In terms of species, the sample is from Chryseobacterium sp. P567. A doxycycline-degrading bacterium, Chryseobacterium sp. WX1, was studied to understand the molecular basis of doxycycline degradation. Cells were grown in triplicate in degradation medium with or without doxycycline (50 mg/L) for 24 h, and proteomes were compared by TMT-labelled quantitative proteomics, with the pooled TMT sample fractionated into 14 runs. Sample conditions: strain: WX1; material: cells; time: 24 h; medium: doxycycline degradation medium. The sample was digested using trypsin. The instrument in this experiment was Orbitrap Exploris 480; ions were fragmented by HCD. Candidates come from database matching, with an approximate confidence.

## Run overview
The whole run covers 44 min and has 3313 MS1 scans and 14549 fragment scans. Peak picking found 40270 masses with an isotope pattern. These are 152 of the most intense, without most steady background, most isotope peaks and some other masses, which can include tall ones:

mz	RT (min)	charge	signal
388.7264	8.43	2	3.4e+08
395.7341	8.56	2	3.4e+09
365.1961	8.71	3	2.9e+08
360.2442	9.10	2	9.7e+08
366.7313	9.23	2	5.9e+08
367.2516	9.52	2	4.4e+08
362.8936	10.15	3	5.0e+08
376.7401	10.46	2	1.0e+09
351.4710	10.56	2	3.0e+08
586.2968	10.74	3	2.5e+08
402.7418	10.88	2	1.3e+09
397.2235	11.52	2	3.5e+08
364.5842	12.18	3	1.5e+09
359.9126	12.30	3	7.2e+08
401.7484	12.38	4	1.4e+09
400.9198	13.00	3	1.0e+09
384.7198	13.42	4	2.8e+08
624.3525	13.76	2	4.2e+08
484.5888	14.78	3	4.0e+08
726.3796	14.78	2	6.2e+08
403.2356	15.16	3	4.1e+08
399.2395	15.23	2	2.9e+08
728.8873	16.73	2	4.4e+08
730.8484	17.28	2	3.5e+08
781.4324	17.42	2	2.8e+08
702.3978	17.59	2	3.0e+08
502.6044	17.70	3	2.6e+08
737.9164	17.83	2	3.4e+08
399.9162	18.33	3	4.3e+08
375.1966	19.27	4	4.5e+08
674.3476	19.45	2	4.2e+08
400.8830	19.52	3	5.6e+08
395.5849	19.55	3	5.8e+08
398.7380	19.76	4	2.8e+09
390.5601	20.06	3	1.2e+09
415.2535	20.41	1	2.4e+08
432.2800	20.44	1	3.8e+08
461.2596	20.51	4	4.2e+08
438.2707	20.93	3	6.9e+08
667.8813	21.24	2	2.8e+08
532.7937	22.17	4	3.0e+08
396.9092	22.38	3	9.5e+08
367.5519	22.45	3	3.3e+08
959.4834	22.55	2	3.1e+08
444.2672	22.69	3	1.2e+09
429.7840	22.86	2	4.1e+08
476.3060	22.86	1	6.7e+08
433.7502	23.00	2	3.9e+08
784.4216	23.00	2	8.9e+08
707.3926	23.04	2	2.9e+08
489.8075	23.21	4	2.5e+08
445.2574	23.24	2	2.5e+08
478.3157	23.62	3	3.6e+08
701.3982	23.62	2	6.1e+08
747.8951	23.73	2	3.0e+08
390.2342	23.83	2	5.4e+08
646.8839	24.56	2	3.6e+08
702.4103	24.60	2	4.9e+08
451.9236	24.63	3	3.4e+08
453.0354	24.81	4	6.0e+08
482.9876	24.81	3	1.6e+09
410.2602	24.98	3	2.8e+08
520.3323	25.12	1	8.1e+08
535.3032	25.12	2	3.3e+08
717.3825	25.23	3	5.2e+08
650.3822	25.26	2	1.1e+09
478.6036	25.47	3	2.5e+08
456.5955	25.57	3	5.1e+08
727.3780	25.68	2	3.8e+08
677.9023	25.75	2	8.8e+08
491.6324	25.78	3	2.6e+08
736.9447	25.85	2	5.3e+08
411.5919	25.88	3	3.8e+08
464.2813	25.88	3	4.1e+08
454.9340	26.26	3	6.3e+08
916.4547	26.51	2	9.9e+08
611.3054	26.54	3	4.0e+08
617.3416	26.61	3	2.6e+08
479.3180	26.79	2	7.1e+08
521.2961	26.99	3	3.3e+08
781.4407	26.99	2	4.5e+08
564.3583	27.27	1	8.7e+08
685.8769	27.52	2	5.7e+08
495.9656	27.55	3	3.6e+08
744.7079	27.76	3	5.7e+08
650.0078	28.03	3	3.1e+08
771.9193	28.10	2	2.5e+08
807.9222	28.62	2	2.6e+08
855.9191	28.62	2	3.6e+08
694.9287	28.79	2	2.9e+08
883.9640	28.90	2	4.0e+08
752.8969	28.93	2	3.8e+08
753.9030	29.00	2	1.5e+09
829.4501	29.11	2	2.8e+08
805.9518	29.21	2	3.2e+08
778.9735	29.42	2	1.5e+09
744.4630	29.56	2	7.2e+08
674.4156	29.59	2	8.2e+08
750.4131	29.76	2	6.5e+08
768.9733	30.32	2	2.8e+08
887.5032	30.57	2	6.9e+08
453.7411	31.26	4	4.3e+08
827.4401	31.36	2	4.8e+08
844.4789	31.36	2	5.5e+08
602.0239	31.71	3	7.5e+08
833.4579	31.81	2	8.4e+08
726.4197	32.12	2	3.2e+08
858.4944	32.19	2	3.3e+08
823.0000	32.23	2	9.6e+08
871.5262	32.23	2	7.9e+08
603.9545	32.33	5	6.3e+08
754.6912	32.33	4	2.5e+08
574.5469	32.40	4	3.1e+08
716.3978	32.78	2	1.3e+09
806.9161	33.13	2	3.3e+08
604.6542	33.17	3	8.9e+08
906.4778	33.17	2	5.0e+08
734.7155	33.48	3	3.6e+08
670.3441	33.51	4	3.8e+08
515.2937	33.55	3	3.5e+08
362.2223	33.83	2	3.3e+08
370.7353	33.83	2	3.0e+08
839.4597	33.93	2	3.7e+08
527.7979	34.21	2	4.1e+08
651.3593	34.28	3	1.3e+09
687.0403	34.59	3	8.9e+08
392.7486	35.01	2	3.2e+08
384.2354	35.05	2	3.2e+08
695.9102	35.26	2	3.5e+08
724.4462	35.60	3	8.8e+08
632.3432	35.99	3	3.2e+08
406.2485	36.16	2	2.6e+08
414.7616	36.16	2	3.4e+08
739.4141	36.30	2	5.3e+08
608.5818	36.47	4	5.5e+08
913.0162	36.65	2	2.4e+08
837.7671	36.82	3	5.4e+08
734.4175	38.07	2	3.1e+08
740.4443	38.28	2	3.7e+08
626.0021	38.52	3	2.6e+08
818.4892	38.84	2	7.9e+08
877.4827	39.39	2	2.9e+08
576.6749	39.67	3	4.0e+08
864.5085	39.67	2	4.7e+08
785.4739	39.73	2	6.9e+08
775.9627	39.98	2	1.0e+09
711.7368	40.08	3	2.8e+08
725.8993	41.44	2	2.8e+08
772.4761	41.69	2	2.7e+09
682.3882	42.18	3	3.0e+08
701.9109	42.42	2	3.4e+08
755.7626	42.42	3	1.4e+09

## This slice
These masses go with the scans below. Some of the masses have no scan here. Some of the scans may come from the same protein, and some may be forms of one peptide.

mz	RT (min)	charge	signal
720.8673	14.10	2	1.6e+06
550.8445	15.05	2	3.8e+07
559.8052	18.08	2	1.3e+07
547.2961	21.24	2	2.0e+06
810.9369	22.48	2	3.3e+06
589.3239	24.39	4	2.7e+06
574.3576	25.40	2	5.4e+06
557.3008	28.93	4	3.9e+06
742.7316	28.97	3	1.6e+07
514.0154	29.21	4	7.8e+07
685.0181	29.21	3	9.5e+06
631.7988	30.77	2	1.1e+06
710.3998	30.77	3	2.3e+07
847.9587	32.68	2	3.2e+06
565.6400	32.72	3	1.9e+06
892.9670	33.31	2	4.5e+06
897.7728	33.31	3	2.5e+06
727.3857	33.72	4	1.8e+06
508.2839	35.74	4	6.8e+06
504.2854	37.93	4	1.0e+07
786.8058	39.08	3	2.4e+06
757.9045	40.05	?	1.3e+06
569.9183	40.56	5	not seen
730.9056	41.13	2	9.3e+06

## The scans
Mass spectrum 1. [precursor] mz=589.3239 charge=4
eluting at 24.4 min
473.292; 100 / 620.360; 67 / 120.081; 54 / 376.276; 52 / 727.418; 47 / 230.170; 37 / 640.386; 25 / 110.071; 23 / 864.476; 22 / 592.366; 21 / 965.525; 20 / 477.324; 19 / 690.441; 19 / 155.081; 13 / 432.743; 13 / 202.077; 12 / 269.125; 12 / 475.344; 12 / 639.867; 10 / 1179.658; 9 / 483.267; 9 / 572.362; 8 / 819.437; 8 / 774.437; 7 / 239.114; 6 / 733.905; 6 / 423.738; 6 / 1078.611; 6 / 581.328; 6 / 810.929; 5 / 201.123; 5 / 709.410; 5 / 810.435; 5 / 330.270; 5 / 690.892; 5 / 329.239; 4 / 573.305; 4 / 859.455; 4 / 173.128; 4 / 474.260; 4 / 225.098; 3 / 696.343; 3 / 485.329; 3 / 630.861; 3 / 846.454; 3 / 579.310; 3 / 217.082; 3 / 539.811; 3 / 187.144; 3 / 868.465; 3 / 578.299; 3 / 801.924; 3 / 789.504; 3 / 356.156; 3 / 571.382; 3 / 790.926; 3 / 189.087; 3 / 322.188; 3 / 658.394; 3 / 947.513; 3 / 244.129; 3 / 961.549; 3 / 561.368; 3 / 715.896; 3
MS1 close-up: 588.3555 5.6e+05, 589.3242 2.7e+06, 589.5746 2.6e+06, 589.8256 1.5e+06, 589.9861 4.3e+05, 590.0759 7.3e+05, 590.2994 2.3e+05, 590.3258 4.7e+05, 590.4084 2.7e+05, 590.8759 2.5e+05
Candidates, best first:
* K[TMT6plex]DFPGNSTVTLTHSYTK[TMT6plex]: probable, 95%
What each peak is:
473.292  b2
620.360  b3
120.081  imm. F
376.276  y1
727.418  y4
230.170  cleaved tag
640.386  y3
110.071  imm. H
864.476  y5
592.366  a3
965.525  y6
477.324  y2
155.081  internal PG
432.743  y5^2
269.125  internal PGN
639.867  y9^2
1179.658  y8
483.267  y6^2
819.437  y13^2
774.437  b5
239.114  internal TH
733.905  y11^2
423.738  y5-H2O^2
1078.611  y7
581.328  y8-H2O^2
810.929  y13-NH3^2
201.123  internal TV
709.410  y4-H2O
810.435  y13-H2O^2
330.270  a1
859.455  y14-NH3^2
173.128  internal TV-CO
474.260  y6-H2O^2
225.098  internal HS
630.861  y9-H2O^2
579.310  b9-H2O^2
539.811  y7^2
356.156  internal PGNS
790.926  y12^2
189.087  internal ST
947.513  y6-H2O

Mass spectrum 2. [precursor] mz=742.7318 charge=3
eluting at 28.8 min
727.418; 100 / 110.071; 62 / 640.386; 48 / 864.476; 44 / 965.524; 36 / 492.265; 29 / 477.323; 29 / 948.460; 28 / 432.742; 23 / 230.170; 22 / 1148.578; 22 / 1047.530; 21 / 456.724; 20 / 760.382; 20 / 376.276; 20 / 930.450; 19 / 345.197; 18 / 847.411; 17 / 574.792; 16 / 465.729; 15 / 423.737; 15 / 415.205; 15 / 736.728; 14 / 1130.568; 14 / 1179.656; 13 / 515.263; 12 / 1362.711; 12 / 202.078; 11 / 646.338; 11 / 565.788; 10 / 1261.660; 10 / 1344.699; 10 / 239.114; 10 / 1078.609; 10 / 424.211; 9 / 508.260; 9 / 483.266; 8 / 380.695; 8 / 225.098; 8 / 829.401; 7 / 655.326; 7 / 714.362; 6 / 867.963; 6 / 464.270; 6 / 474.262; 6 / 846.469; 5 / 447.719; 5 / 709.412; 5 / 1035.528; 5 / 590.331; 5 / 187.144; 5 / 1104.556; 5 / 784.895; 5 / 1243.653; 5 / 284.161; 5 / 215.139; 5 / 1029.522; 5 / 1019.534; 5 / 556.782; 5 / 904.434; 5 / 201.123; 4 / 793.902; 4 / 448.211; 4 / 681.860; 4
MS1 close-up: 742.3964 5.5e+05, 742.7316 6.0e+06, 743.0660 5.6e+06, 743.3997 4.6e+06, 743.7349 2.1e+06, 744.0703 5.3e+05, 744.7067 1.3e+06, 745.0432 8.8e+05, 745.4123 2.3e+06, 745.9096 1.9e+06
Relative to scan 1, this peptide measures about 128.09 Da lighter. Shared peaks include that scan's y3, y4, y5, y5^2, y6, y6^2, y7 and y8. Moved by the same mass: scan 1's b2 to 345.197 (b1 here), b3 to 492.265 (b2 here), b5 to 646.338 (b4 here).
Candidates, best first:
* [TMT6plex]-DFPGNSTVTLTHSYTK[TMT6plex]: secure, 99%
What each peak is:
727.418  y4
110.071  imm. H
640.386  y3
864.476  y5
965.524  y6
492.265  b2
477.323  y2
948.460  b7
432.742  y5^2
230.170  cleaved tag
1148.578  b9
1047.530  b8
760.382  b5
376.276  y1
930.450  b7-H2O
345.197  b1
847.411  b6
423.737  y5-H2O^2
736.728  precursor-H2O^3
1130.568  b9-H2O
1179.656  y8
1362.711  b11
646.338  b4
1261.660  b10
1344.699  b11-H2O
239.114  internal TH
1078.609  y7
483.266  y6^2
225.098  internal HS
829.401  b6-H2O
867.963  y14^2
464.270  a2
846.469  y5-H2O
709.412  y4-H2O
590.331  y8^2
187.144  internal TL-CO
784.895  b13-H2O^2
1243.653  b10-H2O
215.139  internal TL
1029.522  b8-H2O
1019.534  a8
201.123  internal TV
793.902  b13^2

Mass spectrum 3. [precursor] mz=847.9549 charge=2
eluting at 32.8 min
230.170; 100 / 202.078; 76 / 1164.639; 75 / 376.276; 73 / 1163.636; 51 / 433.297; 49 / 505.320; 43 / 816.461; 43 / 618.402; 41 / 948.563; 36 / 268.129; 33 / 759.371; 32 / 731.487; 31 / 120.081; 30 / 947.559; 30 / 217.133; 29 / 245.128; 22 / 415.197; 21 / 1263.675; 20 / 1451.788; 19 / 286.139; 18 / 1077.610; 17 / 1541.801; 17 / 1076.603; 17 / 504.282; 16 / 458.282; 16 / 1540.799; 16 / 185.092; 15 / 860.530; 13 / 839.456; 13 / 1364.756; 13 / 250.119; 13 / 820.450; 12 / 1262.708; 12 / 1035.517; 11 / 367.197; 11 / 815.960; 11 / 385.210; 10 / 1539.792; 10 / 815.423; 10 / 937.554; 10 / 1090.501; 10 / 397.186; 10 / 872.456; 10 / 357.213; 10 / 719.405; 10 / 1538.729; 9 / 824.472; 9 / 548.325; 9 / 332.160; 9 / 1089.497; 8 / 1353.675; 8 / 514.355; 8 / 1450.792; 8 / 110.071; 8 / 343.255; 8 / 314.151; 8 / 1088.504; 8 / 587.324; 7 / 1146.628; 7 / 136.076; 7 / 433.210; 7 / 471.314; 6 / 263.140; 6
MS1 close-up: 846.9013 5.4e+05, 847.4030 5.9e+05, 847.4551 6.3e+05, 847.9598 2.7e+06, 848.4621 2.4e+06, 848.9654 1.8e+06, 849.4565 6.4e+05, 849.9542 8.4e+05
Candidates, best first:
* FPSTVSESELLEK[TMT6plex]: secure, 99%
What each peak is:
230.170  cleaved tag
376.276  y1
1163.636  y8
505.320  y2
618.402  y3
948.563  y6 13C
268.129  internal PST-H2O
731.487  y4
120.081  imm. F
947.559  y6
217.133  a2
245.128  b2
415.197  b4-H2O
286.139  internal PST
1077.610  y7 13C
1076.603  y7
860.530  y5
1262.708  y9
385.210  internal PSTV
332.160  b3
1450.792  y11
314.151  b3-H2O
433.210  b4

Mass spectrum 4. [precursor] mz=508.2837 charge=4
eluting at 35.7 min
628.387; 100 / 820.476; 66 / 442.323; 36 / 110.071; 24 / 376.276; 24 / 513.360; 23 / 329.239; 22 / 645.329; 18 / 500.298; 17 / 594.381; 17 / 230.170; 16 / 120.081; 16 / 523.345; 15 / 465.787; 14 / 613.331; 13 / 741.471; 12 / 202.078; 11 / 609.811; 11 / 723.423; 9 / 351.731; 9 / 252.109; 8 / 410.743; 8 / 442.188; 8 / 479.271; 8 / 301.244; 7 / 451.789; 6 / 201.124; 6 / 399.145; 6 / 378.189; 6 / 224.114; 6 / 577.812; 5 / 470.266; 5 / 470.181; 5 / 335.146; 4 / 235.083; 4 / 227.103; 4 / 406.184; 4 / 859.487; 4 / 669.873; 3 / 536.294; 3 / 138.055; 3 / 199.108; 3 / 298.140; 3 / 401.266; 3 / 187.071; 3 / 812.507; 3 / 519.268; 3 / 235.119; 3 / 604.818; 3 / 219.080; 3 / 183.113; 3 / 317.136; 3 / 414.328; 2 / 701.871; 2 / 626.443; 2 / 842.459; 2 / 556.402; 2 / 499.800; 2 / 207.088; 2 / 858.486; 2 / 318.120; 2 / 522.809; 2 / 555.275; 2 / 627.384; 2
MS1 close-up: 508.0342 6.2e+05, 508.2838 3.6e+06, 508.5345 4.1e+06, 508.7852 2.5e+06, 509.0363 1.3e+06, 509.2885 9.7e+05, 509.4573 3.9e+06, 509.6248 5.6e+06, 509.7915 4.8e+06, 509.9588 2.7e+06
Candidates, best first:
* [TMT6plex]-VLADLAM[Oxidation]NHPEAFK[TMT6plex]: secure, 99%
What each peak is:
628.387  b4
820.476  y5
442.323  b2
110.071  imm. H
376.276  y1
513.360  b3
329.239  b1
645.329  y9^2
594.381  y3
230.170  cleaved tag
120.081  imm. F
523.345  y2
613.331  y9-CH4SO^2
741.471  b5
609.811  y8^2
723.423  y4
252.109  internal NH
410.743  y5^2
479.271  y6^2
301.244  a1
399.145  internal M[Oxidation]NH
224.114  internal NH-CO
577.812  y8-CH4SO^2
470.266  y6-H2O^2
470.181  internal AM[Oxidation]NH
227.103  internal PE
669.873  y10-CH4SO^2
536.294  y7^2
199.108  internal PE-CO
298.140  internal PEA
187.071  internal AD
812.507  b6
235.119  internal HP
219.080  internal AM[Oxidation]
414.328  a2
701.871  y10^2

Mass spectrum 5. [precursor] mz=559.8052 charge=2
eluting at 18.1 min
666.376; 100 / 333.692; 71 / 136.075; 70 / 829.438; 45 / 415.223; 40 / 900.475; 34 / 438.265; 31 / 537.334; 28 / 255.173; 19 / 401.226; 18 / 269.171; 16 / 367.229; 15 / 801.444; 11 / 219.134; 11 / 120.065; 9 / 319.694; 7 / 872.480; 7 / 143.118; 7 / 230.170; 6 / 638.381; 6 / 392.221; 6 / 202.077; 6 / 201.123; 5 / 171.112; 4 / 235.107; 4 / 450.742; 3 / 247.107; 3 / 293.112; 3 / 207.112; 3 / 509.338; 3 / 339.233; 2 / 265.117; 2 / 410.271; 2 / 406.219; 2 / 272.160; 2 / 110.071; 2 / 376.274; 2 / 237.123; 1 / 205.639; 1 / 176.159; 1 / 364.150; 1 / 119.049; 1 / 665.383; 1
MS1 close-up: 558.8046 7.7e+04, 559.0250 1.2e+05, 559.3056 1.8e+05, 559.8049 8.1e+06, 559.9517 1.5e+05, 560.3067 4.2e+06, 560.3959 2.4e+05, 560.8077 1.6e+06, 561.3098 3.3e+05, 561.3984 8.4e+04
Candidates, best first:
* [TMT6plex]-HAVEYAVT: secure, 99%
What each peak is:
666.376  b4
333.692  b4^2
136.075  imm. Y
829.438  b5
415.223  b5^2
900.475  b6
438.265  b2
537.334  b3
367.229  b1
801.444  a5
219.134  y2
120.065  y1
872.480  a6
143.118  internal AV-CO
230.170  cleaved tag
638.381  a4
201.123  y2-H2O
171.112  internal AV
235.107  internal YA
450.742  b6^2
293.112  internal EY
207.112  internal YA-CO
509.338  a3
339.233  a1
265.117  internal EY-CO
410.271  a2
406.219  b5-H2O^2
272.160  y3-H2O
110.071  imm. H
364.150  internal EYA

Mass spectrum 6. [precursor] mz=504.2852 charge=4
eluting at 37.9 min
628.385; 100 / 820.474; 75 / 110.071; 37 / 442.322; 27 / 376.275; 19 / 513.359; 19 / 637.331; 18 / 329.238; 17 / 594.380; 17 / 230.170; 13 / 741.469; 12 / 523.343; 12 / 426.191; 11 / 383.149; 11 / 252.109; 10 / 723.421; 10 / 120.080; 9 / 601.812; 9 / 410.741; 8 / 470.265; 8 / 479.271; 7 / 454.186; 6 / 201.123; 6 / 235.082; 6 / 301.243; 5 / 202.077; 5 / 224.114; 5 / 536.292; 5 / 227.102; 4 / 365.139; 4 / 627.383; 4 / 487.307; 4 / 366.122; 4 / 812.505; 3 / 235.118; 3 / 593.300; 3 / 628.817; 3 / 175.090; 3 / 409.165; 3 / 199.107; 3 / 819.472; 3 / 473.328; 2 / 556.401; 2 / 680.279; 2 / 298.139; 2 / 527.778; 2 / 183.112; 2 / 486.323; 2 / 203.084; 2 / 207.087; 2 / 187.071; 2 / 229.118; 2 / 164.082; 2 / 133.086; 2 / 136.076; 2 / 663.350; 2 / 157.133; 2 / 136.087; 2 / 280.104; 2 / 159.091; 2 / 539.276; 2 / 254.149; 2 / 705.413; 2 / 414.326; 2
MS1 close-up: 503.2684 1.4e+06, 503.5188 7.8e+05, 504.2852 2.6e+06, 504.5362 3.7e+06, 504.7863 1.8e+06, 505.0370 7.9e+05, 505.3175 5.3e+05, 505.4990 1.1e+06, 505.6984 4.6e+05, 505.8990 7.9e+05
Relative to scan 4, the neutral mass is about 15.99 Da lighter. Recurring here: scan 4's y1, y2, y3, y4, y5, y5^2, y6^2 and y7^2. Shifted by that mass, divided by the ion's charge: scan 4's y8^2 to 601.812, y9^2 to 637.331.
Candidates, best first:
* [TMT6plex]-VLADLAMNHPEAFK[TMT6plex]: secure, 99%
What each peak is:
628.385  b4
820.474  y5
110.071  imm. H
442.322  b2
376.275  y1
513.359  b3
637.331  y9^2
329.238  b1
594.380  y3
230.170  cleaved tag
741.469  b5
523.343  y2
383.149  internal MNH
252.109  internal NH
723.421  y4
120.080  imm. F
601.812  y8^2
410.741  y5^2
470.265  y6-H2O^2
479.271  y6^2
454.186  internal AMNH
201.123  internal DL-CO
301.243  a1
224.114  internal NH-CO
536.292  y7^2
227.102  internal PE
812.505  b6
235.118  internal HP
593.300  y8-NH3^2
628.817  y9-NH3^2
175.090  internal AM-CO
199.107  internal PE-CO
298.139  internal PEA
527.778  y7-NH3^2
203.084  internal AM
187.071  internal AD
229.118  internal DL
705.413  y4-H2O
414.326  a2

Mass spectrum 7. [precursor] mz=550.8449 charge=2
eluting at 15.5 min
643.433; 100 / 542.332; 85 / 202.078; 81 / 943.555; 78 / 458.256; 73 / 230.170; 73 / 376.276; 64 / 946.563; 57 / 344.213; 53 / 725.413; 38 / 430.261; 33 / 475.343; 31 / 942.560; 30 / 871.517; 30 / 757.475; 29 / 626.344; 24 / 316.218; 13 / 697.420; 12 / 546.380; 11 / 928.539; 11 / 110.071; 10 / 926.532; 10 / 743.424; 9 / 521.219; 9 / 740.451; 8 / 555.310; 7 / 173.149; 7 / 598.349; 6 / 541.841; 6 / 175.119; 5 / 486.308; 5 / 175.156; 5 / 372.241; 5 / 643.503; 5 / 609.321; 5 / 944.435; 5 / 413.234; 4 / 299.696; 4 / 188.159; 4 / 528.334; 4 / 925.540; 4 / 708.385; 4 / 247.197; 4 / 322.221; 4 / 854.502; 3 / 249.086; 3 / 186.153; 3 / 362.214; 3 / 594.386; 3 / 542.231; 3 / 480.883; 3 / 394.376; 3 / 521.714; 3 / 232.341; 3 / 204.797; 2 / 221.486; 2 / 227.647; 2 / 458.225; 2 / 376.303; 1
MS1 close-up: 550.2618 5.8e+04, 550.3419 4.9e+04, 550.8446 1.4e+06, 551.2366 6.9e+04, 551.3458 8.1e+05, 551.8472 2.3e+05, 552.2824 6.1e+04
Candidates, best first: unidentified

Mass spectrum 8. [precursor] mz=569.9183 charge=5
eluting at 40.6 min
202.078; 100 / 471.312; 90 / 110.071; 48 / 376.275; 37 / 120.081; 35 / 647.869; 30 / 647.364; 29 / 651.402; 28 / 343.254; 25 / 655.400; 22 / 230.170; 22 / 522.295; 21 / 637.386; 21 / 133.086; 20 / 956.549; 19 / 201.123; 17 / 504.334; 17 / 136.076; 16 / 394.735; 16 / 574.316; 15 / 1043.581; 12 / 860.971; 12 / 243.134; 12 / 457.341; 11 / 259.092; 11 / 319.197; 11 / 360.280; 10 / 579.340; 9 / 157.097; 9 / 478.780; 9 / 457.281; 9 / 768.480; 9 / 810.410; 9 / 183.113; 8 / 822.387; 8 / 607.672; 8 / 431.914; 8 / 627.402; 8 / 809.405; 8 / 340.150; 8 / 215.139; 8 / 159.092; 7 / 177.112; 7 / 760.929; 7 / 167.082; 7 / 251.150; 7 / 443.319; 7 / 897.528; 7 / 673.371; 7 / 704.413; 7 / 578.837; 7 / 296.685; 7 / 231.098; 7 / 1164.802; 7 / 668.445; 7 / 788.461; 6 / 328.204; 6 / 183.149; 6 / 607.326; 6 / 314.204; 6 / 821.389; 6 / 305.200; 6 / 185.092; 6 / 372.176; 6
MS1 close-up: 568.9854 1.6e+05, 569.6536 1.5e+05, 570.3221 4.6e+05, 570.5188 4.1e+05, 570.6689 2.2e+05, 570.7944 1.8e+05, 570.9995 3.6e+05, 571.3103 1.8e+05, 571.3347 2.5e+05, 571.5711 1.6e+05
Candidates, best first:
* [TMT6plex]-LQPSLEEVAENIHLSPAHFQK[TMT6plex]: secure, 99%
What each peak is:
471.312  b2
110.071  imm. H
376.275  y1
120.081  imm. F
647.869  y9^2 13C
647.364  y9^2
651.402  y3
343.254  b1
655.400  b4
230.170  cleaved tag
522.295  y7^2
637.386  b4-H2O
956.549  y6
201.123  internal SL
504.334  y2
394.735  y4^2
574.316  y13^3
1043.581  y7
860.971  y13^2
243.134  internal LE
259.092  internal EE
579.340  y8^2 13C
157.097  internal PS-CO
478.780  y6^2
768.480  b5
183.113  internal SL-H2O
431.914  y9^3
627.402  a4
215.139  internal LE-CO
760.929  y11^2
167.082  internal PS-H2O
251.150  internal IH
443.319  a2
897.528  b6
578.837  y8^2
231.098  internal EE-CO
788.461  y4
185.092  internal PS
372.176  internal LEE

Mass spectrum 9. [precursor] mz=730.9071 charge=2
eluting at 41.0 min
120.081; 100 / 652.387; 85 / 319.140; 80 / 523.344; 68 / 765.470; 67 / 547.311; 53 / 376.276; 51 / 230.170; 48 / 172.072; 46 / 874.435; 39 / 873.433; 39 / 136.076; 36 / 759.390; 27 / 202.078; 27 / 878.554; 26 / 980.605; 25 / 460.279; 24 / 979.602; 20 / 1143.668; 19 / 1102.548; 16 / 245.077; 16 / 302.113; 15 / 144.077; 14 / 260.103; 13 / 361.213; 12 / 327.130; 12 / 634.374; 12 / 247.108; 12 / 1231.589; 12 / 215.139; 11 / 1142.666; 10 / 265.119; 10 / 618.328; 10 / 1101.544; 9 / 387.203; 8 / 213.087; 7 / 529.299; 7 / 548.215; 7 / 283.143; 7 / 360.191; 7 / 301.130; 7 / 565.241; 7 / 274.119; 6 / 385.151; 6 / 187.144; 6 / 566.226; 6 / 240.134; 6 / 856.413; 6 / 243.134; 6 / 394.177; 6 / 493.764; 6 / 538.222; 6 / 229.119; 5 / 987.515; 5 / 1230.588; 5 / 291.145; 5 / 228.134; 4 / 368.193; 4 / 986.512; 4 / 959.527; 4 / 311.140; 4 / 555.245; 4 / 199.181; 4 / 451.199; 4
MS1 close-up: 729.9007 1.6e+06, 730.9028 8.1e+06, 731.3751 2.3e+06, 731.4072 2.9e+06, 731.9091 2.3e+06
Candidates, best first:
* NGFYTLIEFK[TMT6plex]: probable, 90%
What each peak is:
120.081  imm. F
652.387  y3
319.140  b3
523.344  y2
765.470  y4
376.276  y1
230.170  cleaved tag
172.072  b2
136.076  imm. Y
878.554  y5
980.605  y6 13C
979.602  y6
302.113  b3-NH3
144.077  a2
634.374  y3-H2O
247.108  internal YT-H2O
215.139  internal TL
1142.666  y7
265.119  internal YT
283.143  internal FY-CO
301.130  b3-H2O
565.241  b5-H2O
187.144  internal TL-CO
566.226  b5-NH3
243.134  internal IE
291.145  a3
311.140  internal FY

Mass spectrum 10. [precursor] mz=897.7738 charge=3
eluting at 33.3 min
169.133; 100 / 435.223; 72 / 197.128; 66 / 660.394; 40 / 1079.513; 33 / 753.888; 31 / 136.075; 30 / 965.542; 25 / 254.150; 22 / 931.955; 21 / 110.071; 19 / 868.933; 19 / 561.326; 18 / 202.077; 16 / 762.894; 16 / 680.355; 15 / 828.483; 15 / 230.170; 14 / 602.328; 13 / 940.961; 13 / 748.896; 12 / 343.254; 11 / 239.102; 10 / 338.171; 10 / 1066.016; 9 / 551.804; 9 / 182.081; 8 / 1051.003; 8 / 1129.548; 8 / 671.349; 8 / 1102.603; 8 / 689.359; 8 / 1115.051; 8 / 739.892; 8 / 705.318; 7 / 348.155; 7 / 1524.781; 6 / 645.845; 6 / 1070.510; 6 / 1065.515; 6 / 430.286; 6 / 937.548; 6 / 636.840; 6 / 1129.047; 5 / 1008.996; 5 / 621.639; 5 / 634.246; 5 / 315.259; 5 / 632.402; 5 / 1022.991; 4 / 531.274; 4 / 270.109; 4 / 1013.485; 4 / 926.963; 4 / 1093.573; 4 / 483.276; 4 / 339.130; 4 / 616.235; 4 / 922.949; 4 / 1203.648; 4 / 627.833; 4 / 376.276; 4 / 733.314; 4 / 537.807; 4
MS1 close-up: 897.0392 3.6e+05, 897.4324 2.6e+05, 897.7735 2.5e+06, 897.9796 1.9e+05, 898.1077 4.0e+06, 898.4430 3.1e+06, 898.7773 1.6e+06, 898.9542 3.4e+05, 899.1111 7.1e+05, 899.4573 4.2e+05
Candidates, best first:
* [TMT6plex]-ISMVPAHHTSSFPDGSYGGVPVGY: secure, 99%
What each peak is:
169.133  internal VP-CO
435.223  y4
197.128  internal VP
660.394  b4
1079.513  b19^2
753.888  b12-H2O^2
136.075  imm. Y
965.542  b7
254.150  internal GVP
931.955  b16-H2O^2
110.071  imm. H
868.933  b14^2
561.326  b3
762.894  b12^2
680.355  b11-H2O^2
828.483  b6
230.170  cleaved tag
602.328  b9^2
940.961  b16^2
343.254  b1
239.102  y2
338.171  y3
551.804  b8^2
182.081  y1
1051.003  b18^2
1129.548  b20^2 13C
1102.603  b8
689.359  b11^2
1524.781  b12
645.845  b10^2
1070.510  b19-H2O^2
430.286  b2
937.548  a7
636.840  b10-H2O^2
1129.047  b20^2
315.259  a1
632.402  a4
270.109  internal PDG
1013.485  b17-H2O^2
483.276  b7^2
1203.648  b9

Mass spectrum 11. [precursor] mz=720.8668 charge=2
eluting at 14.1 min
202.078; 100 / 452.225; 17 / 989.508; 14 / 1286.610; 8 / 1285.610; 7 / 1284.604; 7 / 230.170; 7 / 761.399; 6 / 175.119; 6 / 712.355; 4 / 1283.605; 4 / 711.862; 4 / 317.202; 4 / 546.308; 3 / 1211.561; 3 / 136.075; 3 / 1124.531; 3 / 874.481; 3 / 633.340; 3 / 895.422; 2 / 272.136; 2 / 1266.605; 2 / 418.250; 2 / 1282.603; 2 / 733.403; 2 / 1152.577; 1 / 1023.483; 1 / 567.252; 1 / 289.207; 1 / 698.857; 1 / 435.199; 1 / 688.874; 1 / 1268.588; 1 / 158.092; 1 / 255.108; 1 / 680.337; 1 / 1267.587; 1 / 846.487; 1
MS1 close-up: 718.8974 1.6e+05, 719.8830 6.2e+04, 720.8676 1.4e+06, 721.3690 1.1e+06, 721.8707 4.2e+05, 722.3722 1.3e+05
Candidates, best first:
* [TMT6plex]-STQSQIDYNR: secure, 99%
What each peak is:
452.225  y3
989.508  b7
230.170  cleaved tag
761.399  b5
175.119  y1
712.355  precursor-NH3^2
711.862  precursor-H2O^2
317.202  b1
546.308  b3
136.075  imm. Y
1124.531  y9
874.481  b6
633.340  b4
895.422  y7
272.136  y2-NH3
1266.605  b9
418.250  b2
733.403  a5
1152.577  b8
1023.483  y8
567.252  y4
289.207  a1
435.199  y3-NH3
158.092  y1-NH3
680.337  y5
846.487  a6

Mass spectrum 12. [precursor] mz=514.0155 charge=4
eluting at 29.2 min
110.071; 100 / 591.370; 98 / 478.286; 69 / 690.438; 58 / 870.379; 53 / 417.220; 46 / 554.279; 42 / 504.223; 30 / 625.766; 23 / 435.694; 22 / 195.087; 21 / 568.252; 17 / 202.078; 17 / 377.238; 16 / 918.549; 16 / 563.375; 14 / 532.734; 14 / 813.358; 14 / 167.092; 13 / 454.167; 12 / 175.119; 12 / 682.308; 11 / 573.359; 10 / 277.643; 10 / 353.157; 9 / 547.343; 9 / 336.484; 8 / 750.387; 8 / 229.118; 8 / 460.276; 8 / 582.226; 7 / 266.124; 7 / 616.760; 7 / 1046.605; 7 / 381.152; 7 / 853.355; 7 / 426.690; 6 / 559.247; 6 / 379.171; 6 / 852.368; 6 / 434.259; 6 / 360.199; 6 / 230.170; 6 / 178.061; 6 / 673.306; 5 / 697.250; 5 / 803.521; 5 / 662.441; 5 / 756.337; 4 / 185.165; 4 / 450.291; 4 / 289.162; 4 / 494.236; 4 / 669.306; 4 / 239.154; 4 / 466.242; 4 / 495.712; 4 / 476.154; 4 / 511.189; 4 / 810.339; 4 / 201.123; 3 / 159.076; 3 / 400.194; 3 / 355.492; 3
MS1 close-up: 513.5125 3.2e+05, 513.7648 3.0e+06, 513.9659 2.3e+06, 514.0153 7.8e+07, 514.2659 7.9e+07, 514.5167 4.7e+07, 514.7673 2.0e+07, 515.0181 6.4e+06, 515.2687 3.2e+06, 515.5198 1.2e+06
Candidates, best first:
* [TMT6plex]-FTIVLDAGHGGSDHGANR: secure, 99%
What each peak is:
110.071  imm. H
591.370  b3
478.286  b2
690.438  b4
870.379  y9
417.220  y4
554.279  y5
504.223  y10^2
625.766  y13^2
435.694  y9^2
195.087  internal GH
568.252  y12^2
377.238  b1
918.549  b6
563.375  a3
532.734  y11^2
813.358  y8
167.092  internal GH-CO
175.119  y1
682.308  y14^2
573.359  b3-H2O
277.643  y5^2
336.484  y10^3
750.387  b13^2
229.118  internal LD
460.276  b2-H2O
266.124  internal AGH
616.760  y13-H2O^2
1046.605  b8
381.152  internal DAGH
853.355  y9-NH3
426.690  y9-H2O^2
559.247  y12-H2O^2
379.171  y12^3
852.368  y9-H2O
360.199  y3
230.170  cleaved tag
673.306  y14-H2O^2
803.521  b5
662.441  a4
756.337  y7
450.291  a2
289.162  y2
669.306  y6
495.712  y10-NH3^2
201.123  internal LD-CO
400.194  y4-NH3
355.492  y11^3

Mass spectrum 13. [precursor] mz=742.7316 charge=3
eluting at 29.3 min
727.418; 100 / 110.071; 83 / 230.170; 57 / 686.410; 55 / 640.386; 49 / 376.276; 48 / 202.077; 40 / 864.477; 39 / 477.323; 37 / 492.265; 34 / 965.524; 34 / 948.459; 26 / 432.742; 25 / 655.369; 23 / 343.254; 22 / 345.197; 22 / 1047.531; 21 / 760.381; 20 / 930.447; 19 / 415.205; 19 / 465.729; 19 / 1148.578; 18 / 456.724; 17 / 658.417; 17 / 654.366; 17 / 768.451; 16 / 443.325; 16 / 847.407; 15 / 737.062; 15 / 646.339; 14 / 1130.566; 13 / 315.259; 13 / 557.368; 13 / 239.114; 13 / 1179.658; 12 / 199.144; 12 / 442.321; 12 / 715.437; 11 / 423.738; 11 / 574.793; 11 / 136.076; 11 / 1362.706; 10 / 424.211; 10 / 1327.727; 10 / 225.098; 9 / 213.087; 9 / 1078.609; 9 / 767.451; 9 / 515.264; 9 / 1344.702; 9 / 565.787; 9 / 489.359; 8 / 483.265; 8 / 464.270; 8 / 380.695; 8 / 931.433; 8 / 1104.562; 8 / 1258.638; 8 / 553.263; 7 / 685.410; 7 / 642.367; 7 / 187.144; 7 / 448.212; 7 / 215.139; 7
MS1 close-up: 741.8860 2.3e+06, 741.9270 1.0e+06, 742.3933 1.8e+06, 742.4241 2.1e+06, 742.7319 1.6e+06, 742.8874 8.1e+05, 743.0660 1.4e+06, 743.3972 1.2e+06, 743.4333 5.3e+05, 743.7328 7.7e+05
Same precursor as scan 2. Shared peaks include that scan's y3, y4, y5, y5^2, y6, y6^2, y7 and y8.
Candidates, best first:
* [TMT6plex]-DFPGNSTVTLTHSYTK[TMT6plex]: secure, 99%
What each peak is:
727.418  y4
110.071  imm. H
230.170  cleaved tag
640.386  y3
376.276  y1
864.477  y5
477.323  y2
492.265  b2
965.524  y6
948.459  b7
432.742  y5^2
345.197  b1
1047.531  b8
760.381  b5
930.447  b7-H2O
1148.578  b9
847.407  b6
737.062  precursor-NH3^3
646.339  b4
1130.566  b9-H2O
239.114  internal TH
1179.658  y8
423.738  y5-H2O^2
136.076  imm. Y
1362.706  b11
225.098  internal HS
1078.609  y7
1344.702  b11-H2O
483.265  y6^2
464.270  a2
931.433  b7-NH3
187.144  internal TL-CO
215.139  internal TL

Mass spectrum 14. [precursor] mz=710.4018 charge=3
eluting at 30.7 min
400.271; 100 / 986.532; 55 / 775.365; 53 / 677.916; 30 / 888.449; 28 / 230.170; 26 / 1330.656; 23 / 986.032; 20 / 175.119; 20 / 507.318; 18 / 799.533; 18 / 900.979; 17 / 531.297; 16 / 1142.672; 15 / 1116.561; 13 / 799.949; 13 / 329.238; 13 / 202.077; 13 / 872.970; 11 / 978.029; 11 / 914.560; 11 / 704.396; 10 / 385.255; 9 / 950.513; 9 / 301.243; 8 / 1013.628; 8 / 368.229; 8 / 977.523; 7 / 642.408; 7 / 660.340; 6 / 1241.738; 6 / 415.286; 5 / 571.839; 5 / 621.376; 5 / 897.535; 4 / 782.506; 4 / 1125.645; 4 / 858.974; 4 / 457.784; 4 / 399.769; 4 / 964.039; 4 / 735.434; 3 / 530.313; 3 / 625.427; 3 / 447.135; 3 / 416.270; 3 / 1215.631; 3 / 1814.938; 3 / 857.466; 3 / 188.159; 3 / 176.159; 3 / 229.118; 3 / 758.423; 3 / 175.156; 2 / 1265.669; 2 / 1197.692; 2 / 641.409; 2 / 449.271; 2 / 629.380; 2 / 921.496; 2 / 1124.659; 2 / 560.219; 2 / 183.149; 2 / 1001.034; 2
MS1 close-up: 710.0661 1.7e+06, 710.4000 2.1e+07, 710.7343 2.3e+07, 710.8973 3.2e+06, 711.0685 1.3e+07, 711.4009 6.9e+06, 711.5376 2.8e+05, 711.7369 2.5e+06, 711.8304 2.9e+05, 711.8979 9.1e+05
Candidates, best first:
* [TMT6plex]-VSDEDLVEVDGK[TMT6plex]PIR: secure, 99%
What each peak is:
400.271  y5^2
775.365  b5
677.916  y10^2
888.449  b6
230.170  cleaved tag
1330.656  b10
175.119  y1
507.318  y7^2
799.533  y5
900.979  y14^2
531.297  b3
1142.672  y8
1116.561  b8
799.949  y12^2
329.238  b1
872.970  b12^2
914.560  y6
704.396  precursor-H2O^3
385.255  y3
301.243  a1
1013.628  y7
368.229  y3-NH3
660.340  b4
1241.738  y9
415.286  internal GK[TMT6plex]
571.839  y8^2
621.376  y9^2
897.535  y6-NH3
782.506  y5-NH3
1125.645  y8-NH3
457.784  y6^2
735.434  y11^2
530.313  internal DGK[TMT6plex]
625.427  internal GK[TMT6plex]PI
447.135  internal SDED
416.270  b2
1215.631  b9
857.466  y13^2
229.118  internal DL
449.271  y6-NH3^2
629.380  internal VDGK[TMT6plex]
921.496  b13^2
1124.659  y8-H2O

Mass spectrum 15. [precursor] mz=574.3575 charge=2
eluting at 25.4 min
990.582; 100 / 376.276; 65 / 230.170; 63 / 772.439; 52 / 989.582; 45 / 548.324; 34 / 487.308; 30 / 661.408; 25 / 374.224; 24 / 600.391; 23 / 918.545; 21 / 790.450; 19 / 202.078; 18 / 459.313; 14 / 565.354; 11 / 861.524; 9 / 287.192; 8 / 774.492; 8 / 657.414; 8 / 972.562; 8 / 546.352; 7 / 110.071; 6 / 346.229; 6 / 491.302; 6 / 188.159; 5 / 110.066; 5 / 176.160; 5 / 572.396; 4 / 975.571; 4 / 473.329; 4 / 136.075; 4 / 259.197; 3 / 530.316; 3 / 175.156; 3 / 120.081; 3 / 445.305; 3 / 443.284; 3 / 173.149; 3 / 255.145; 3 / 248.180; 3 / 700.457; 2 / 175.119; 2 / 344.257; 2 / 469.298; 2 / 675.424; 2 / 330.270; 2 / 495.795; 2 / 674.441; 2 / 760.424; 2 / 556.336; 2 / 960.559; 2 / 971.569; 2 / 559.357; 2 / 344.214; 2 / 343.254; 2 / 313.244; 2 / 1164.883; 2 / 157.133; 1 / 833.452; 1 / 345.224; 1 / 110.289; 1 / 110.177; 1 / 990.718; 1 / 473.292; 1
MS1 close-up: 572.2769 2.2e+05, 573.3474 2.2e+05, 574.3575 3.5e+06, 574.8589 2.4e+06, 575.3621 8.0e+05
Candidates, best first:
* [TMT6plex]-GSILGDK[TMT6plex]: uncertain, 50%
* [TMT6plex]-GSLIGDK[TMT6plex]: uncertain, 50%
Leucine and isoleucine cannot be told apart here.
What each peak is, taking the likeliest candidate:
376.276  y1
230.170  cleaved tag
772.439  b6
548.324  y3
487.308  b3
661.408  y4
374.224  b2
600.391  b4
459.313  a3
565.354  precursor-H2O^2
861.524  y6
287.192  b1
774.492  y5
657.414  b5
346.229  a2
491.302  y2
572.396  a4
259.197  a1
530.316  y3-H2O
469.298  b3-H2O
473.292  y2-H2O

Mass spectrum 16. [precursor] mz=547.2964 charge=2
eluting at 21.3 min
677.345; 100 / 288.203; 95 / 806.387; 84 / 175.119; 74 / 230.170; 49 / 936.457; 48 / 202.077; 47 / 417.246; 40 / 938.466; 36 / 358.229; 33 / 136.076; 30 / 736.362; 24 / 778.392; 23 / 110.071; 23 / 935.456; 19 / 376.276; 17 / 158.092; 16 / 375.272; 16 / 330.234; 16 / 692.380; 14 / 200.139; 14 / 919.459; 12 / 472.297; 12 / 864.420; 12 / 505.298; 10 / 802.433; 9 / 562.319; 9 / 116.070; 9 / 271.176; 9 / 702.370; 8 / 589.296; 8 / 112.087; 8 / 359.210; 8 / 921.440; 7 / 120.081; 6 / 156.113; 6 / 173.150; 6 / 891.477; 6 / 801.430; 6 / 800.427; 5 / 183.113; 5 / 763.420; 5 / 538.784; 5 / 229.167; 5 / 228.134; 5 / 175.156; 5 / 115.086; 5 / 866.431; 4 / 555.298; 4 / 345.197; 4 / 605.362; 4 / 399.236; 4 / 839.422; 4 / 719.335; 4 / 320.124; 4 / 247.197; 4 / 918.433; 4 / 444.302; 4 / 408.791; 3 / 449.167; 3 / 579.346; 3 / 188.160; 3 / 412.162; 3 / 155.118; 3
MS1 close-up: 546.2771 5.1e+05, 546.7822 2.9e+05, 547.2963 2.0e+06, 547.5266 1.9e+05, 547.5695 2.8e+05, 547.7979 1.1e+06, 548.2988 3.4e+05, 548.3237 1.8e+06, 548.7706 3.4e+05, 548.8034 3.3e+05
Candidates, best first:
* [TMT6plex]-QFGDEIR: secure, 99%
What each peak is:
677.345  b4
288.203  y2
806.387  b5
175.119  y1
230.170  cleaved tag
417.246  y3
358.229  b1
736.362  y6
778.392  a5
158.092  y1-NH3
330.234  a1
505.298  b2
562.319  b3
271.176  y2-NH3
589.296  y5
112.087  imm. R-NH3
120.081  imm. F
538.784  precursor-NH3^2
399.236  y3-H2O
719.335  y6-NH3
320.124  internal FGD
449.167  internal FGDE

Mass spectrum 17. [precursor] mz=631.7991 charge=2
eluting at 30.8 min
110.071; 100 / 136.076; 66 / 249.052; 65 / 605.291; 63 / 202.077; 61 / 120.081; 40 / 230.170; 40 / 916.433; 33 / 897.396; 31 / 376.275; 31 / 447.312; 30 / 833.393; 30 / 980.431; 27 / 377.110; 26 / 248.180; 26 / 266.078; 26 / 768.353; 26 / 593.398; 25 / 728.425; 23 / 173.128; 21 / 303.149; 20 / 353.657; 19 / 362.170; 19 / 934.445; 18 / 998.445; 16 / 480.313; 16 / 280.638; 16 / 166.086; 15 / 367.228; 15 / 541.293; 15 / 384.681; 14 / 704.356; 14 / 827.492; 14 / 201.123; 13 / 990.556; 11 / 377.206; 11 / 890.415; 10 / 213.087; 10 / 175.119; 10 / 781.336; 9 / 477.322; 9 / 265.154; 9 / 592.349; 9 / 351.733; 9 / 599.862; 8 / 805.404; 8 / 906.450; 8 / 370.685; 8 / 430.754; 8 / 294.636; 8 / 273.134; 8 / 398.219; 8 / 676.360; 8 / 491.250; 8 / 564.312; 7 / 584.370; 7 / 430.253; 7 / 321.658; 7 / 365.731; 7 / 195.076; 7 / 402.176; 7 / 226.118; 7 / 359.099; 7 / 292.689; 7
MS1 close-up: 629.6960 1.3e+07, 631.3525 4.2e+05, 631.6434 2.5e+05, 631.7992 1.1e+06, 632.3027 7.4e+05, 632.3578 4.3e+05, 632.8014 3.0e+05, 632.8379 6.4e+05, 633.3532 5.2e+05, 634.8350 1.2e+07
Candidates, best first:
* [TMT6plex]-M[Oxidation]NNYETVF: secure, 99%
What each peak is:
136.076  imm. Y
605.291  b3
120.081  imm. F
230.170  cleaved tag
897.396  b5
833.393  b5-CH4SO
980.431  b6-H2O
768.353  b4
934.445  b6-CH4SO
998.445  b6
166.086  y1
541.293  b3-CH4SO
704.356  b4-CH4SO
377.206  b1
265.154  y2
491.250  b2

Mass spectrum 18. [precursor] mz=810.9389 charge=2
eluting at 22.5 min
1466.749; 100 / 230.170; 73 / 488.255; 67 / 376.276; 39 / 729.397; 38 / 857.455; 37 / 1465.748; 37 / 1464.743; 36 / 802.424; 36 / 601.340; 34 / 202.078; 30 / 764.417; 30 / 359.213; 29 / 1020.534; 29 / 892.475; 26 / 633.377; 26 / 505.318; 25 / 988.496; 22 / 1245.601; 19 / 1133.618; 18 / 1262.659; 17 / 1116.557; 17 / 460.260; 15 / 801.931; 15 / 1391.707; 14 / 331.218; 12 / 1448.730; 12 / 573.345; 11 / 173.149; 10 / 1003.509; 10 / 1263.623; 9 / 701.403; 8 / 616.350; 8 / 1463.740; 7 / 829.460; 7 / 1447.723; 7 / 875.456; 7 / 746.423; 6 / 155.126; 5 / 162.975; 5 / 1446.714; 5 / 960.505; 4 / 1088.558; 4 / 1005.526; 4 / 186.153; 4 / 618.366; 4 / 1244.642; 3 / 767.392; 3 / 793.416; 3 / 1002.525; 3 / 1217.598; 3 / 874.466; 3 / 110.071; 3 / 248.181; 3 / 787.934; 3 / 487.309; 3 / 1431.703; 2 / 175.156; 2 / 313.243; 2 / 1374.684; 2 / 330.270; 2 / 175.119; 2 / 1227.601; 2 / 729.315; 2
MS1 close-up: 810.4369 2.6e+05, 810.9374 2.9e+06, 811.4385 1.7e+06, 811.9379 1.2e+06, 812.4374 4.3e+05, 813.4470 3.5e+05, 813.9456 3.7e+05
Candidates, best first:
* [TMT6plex]-EEIQQMQEK[TMT6plex]: secure, 99%
What each peak is:
230.170  cleaved tag
488.255  b2
376.276  y1
729.397  b4
857.455  b5
802.424  precursor-NH3^2
601.340  b3
764.417  y4
359.213  b1
1020.534  y6
892.475  y5
633.377  y3
505.318  y2
988.496  b6
1245.601  b8
1133.618  y7
1262.659  y8
1116.557  b7
460.260  a2
801.931  precursor-H2O^2
331.218  a1
573.345  a3
1003.509  y6-NH3
701.403  a4
616.350  y3-NH3
829.460  a5
875.456  y5-NH3
960.505  a6
1088.558  a7
1244.642  y8-H2O
1002.525  y6-H2O
1217.598  a8
874.466  y5-H2O
487.309  y2-H2O

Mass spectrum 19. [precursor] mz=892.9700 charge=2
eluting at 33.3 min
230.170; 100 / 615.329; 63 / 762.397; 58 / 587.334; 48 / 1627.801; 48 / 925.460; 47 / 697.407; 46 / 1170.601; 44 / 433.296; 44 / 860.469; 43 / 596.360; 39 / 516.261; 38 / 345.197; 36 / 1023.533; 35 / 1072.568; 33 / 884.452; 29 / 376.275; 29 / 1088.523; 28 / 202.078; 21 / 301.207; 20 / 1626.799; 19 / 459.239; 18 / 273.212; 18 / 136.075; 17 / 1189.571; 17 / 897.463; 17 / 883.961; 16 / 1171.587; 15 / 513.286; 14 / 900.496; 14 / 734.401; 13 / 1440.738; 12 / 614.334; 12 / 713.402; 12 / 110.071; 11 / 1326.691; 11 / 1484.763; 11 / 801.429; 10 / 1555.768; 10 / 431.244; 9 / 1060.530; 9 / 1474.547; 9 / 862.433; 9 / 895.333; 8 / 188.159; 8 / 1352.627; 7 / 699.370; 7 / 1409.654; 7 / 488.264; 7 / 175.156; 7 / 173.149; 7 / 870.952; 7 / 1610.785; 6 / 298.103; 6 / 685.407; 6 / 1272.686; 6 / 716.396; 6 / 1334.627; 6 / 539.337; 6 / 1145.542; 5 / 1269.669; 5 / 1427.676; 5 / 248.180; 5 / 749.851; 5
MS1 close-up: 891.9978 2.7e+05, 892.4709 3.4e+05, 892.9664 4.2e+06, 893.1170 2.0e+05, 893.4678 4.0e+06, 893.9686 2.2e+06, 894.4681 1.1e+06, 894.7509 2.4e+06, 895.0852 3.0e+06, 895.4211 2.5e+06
Candidates, best first:
* [TMT6plex]-DNGVFYYTYGK[TMT6plex]: secure, 99%
What each peak is:
230.170  cleaved tag
615.329  b4
762.397  b5
587.334  a4
925.460  b6
697.407  y4
1170.601  y7
433.296  y2
860.469  y5
596.360  y3
516.261  b3
345.197  b1
1023.533  y6
884.452  precursor-NH3^2
376.275  y1
1088.523  b7
459.239  b2
136.075  imm. Y
1189.571  b8
897.463  a6
883.961  precursor-H2O^2
734.401  a5
1440.738  y10
1326.691  y9
431.244  a2
1060.530  a7
1352.627  b9
1409.654  b10
488.264  a3
1334.627  b9-H2O
1269.669  y8

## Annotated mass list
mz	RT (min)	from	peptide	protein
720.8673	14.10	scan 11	[TMT6plex]-STQSQIDYNR	methylated-DNA--[protein]-cysteine S-methyltransferase (A0A411DU11)
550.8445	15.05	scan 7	unknown	-
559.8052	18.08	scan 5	[TMT6plex]-HAVEYAVT	rpsF
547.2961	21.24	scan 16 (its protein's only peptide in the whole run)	[TMT6plex]-QFGDEIR	DUF58 domain-containing protein (A0A411DJ25) (rests on one peptide)
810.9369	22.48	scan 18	[TMT6plex]-EEIQQMQEK[TMT6plex]	OmpH family outer membrane protein (A0A411DNX3)
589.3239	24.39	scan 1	K[TMT6plex]DFPGNSTVTLTHSYTK[TMT6plex]	folD
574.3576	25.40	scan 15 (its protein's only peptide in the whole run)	[TMT6plex]-GSILGDK[TMT6plex] (I or L uncertain)	meaB (rests on one peptide)
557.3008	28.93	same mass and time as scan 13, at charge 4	[TMT6plex]-DFPGNSTVTLTHSYTK[TMT6plex]	folD
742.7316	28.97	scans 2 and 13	[TMT6plex]-DFPGNSTVTLTHSYTK[TMT6plex]	folD
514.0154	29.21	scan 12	[TMT6plex]-FTIVLDAGHGGSDHGANR	N-acetylmuramoyl-L-alanine amidase (A0A411DU74)
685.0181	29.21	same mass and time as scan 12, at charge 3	[TMT6plex]-FTIVLDAGHGGSDHGANR	N-acetylmuramoyl-L-alanine amidase (A0A411DU74)
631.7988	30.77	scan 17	[TMT6plex]-M[Oxidation]NNYETVF	rpsF
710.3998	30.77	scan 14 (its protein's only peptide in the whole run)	[TMT6plex]-VSDEDLVEVDGK[TMT6plex]PIR	Pseudouridine synthase (A0A0N0IXE6) (rests on one peptide)
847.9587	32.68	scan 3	FPSTVSESELLEK[TMT6plex]	folD
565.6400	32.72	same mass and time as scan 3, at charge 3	FPSTVSESELLEK[TMT6plex]	folD
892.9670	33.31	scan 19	[TMT6plex]-DNGVFYYTYGK[TMT6plex]	N-acetylmuramoyl-L-alanine amidase (A0A411DU74)
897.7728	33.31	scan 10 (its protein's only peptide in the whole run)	[TMT6plex]-ISMVPAHHTSSFPDGSYGGVPVGY	Metal-dependent hydrolase (A0AAD1DTQ0) (rests on one peptide)
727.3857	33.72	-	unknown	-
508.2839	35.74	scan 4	[TMT6plex]-VLADLAM[Oxidation]NHPEAFK[TMT6plex]	rplT
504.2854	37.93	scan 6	[TMT6plex]-VLADLAMNHPEAFK[TMT6plex]	rplT
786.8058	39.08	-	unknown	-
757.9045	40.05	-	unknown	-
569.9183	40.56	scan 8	[TMT6plex]-LQPSLEEVAENIHLSPAHFQK[TMT6plex]	methylated-DNA--[protein]-cysteine S-methyltransferase (A0A411DU11)
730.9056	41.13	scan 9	NGFYTLIEFK[TMT6plex]	rpsF

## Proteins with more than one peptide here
- Scans 1, 2, 3 and 13: 3 peptides of Bifunctional protein FolD (folD, A0A1N7PNH1, Chryseobacterium gambrini). These scans cover residues 69-81 and 181-197 of its 294 residues.
- Scans 5, 9 and 17: 3 peptides of Small ribosomal subunit protein bS6 (rpsF, A0A1Z3W1I8, Chryseobacterium indologenes). These scans cover residues 1-8, 57-66 and 96-103 of its 113 residues.
- Scans 8 and 11: 2 peptides of methylated-DNA--[protein]-cysteine S-methyltransferase (EU348_04835, A0A411DU11, Chryseobacterium indologenes). These scans cover residues 2-11 and 25-45 of its 280 residues.
- Scans 12 and 19: 2 peptides of N-acetylmuramoyl-L-alanine amidase (EU348_12515, A0A411DU74, Chryseobacterium indologenes). These scans cover residues 13-30 and 375-385 of its 414 residues.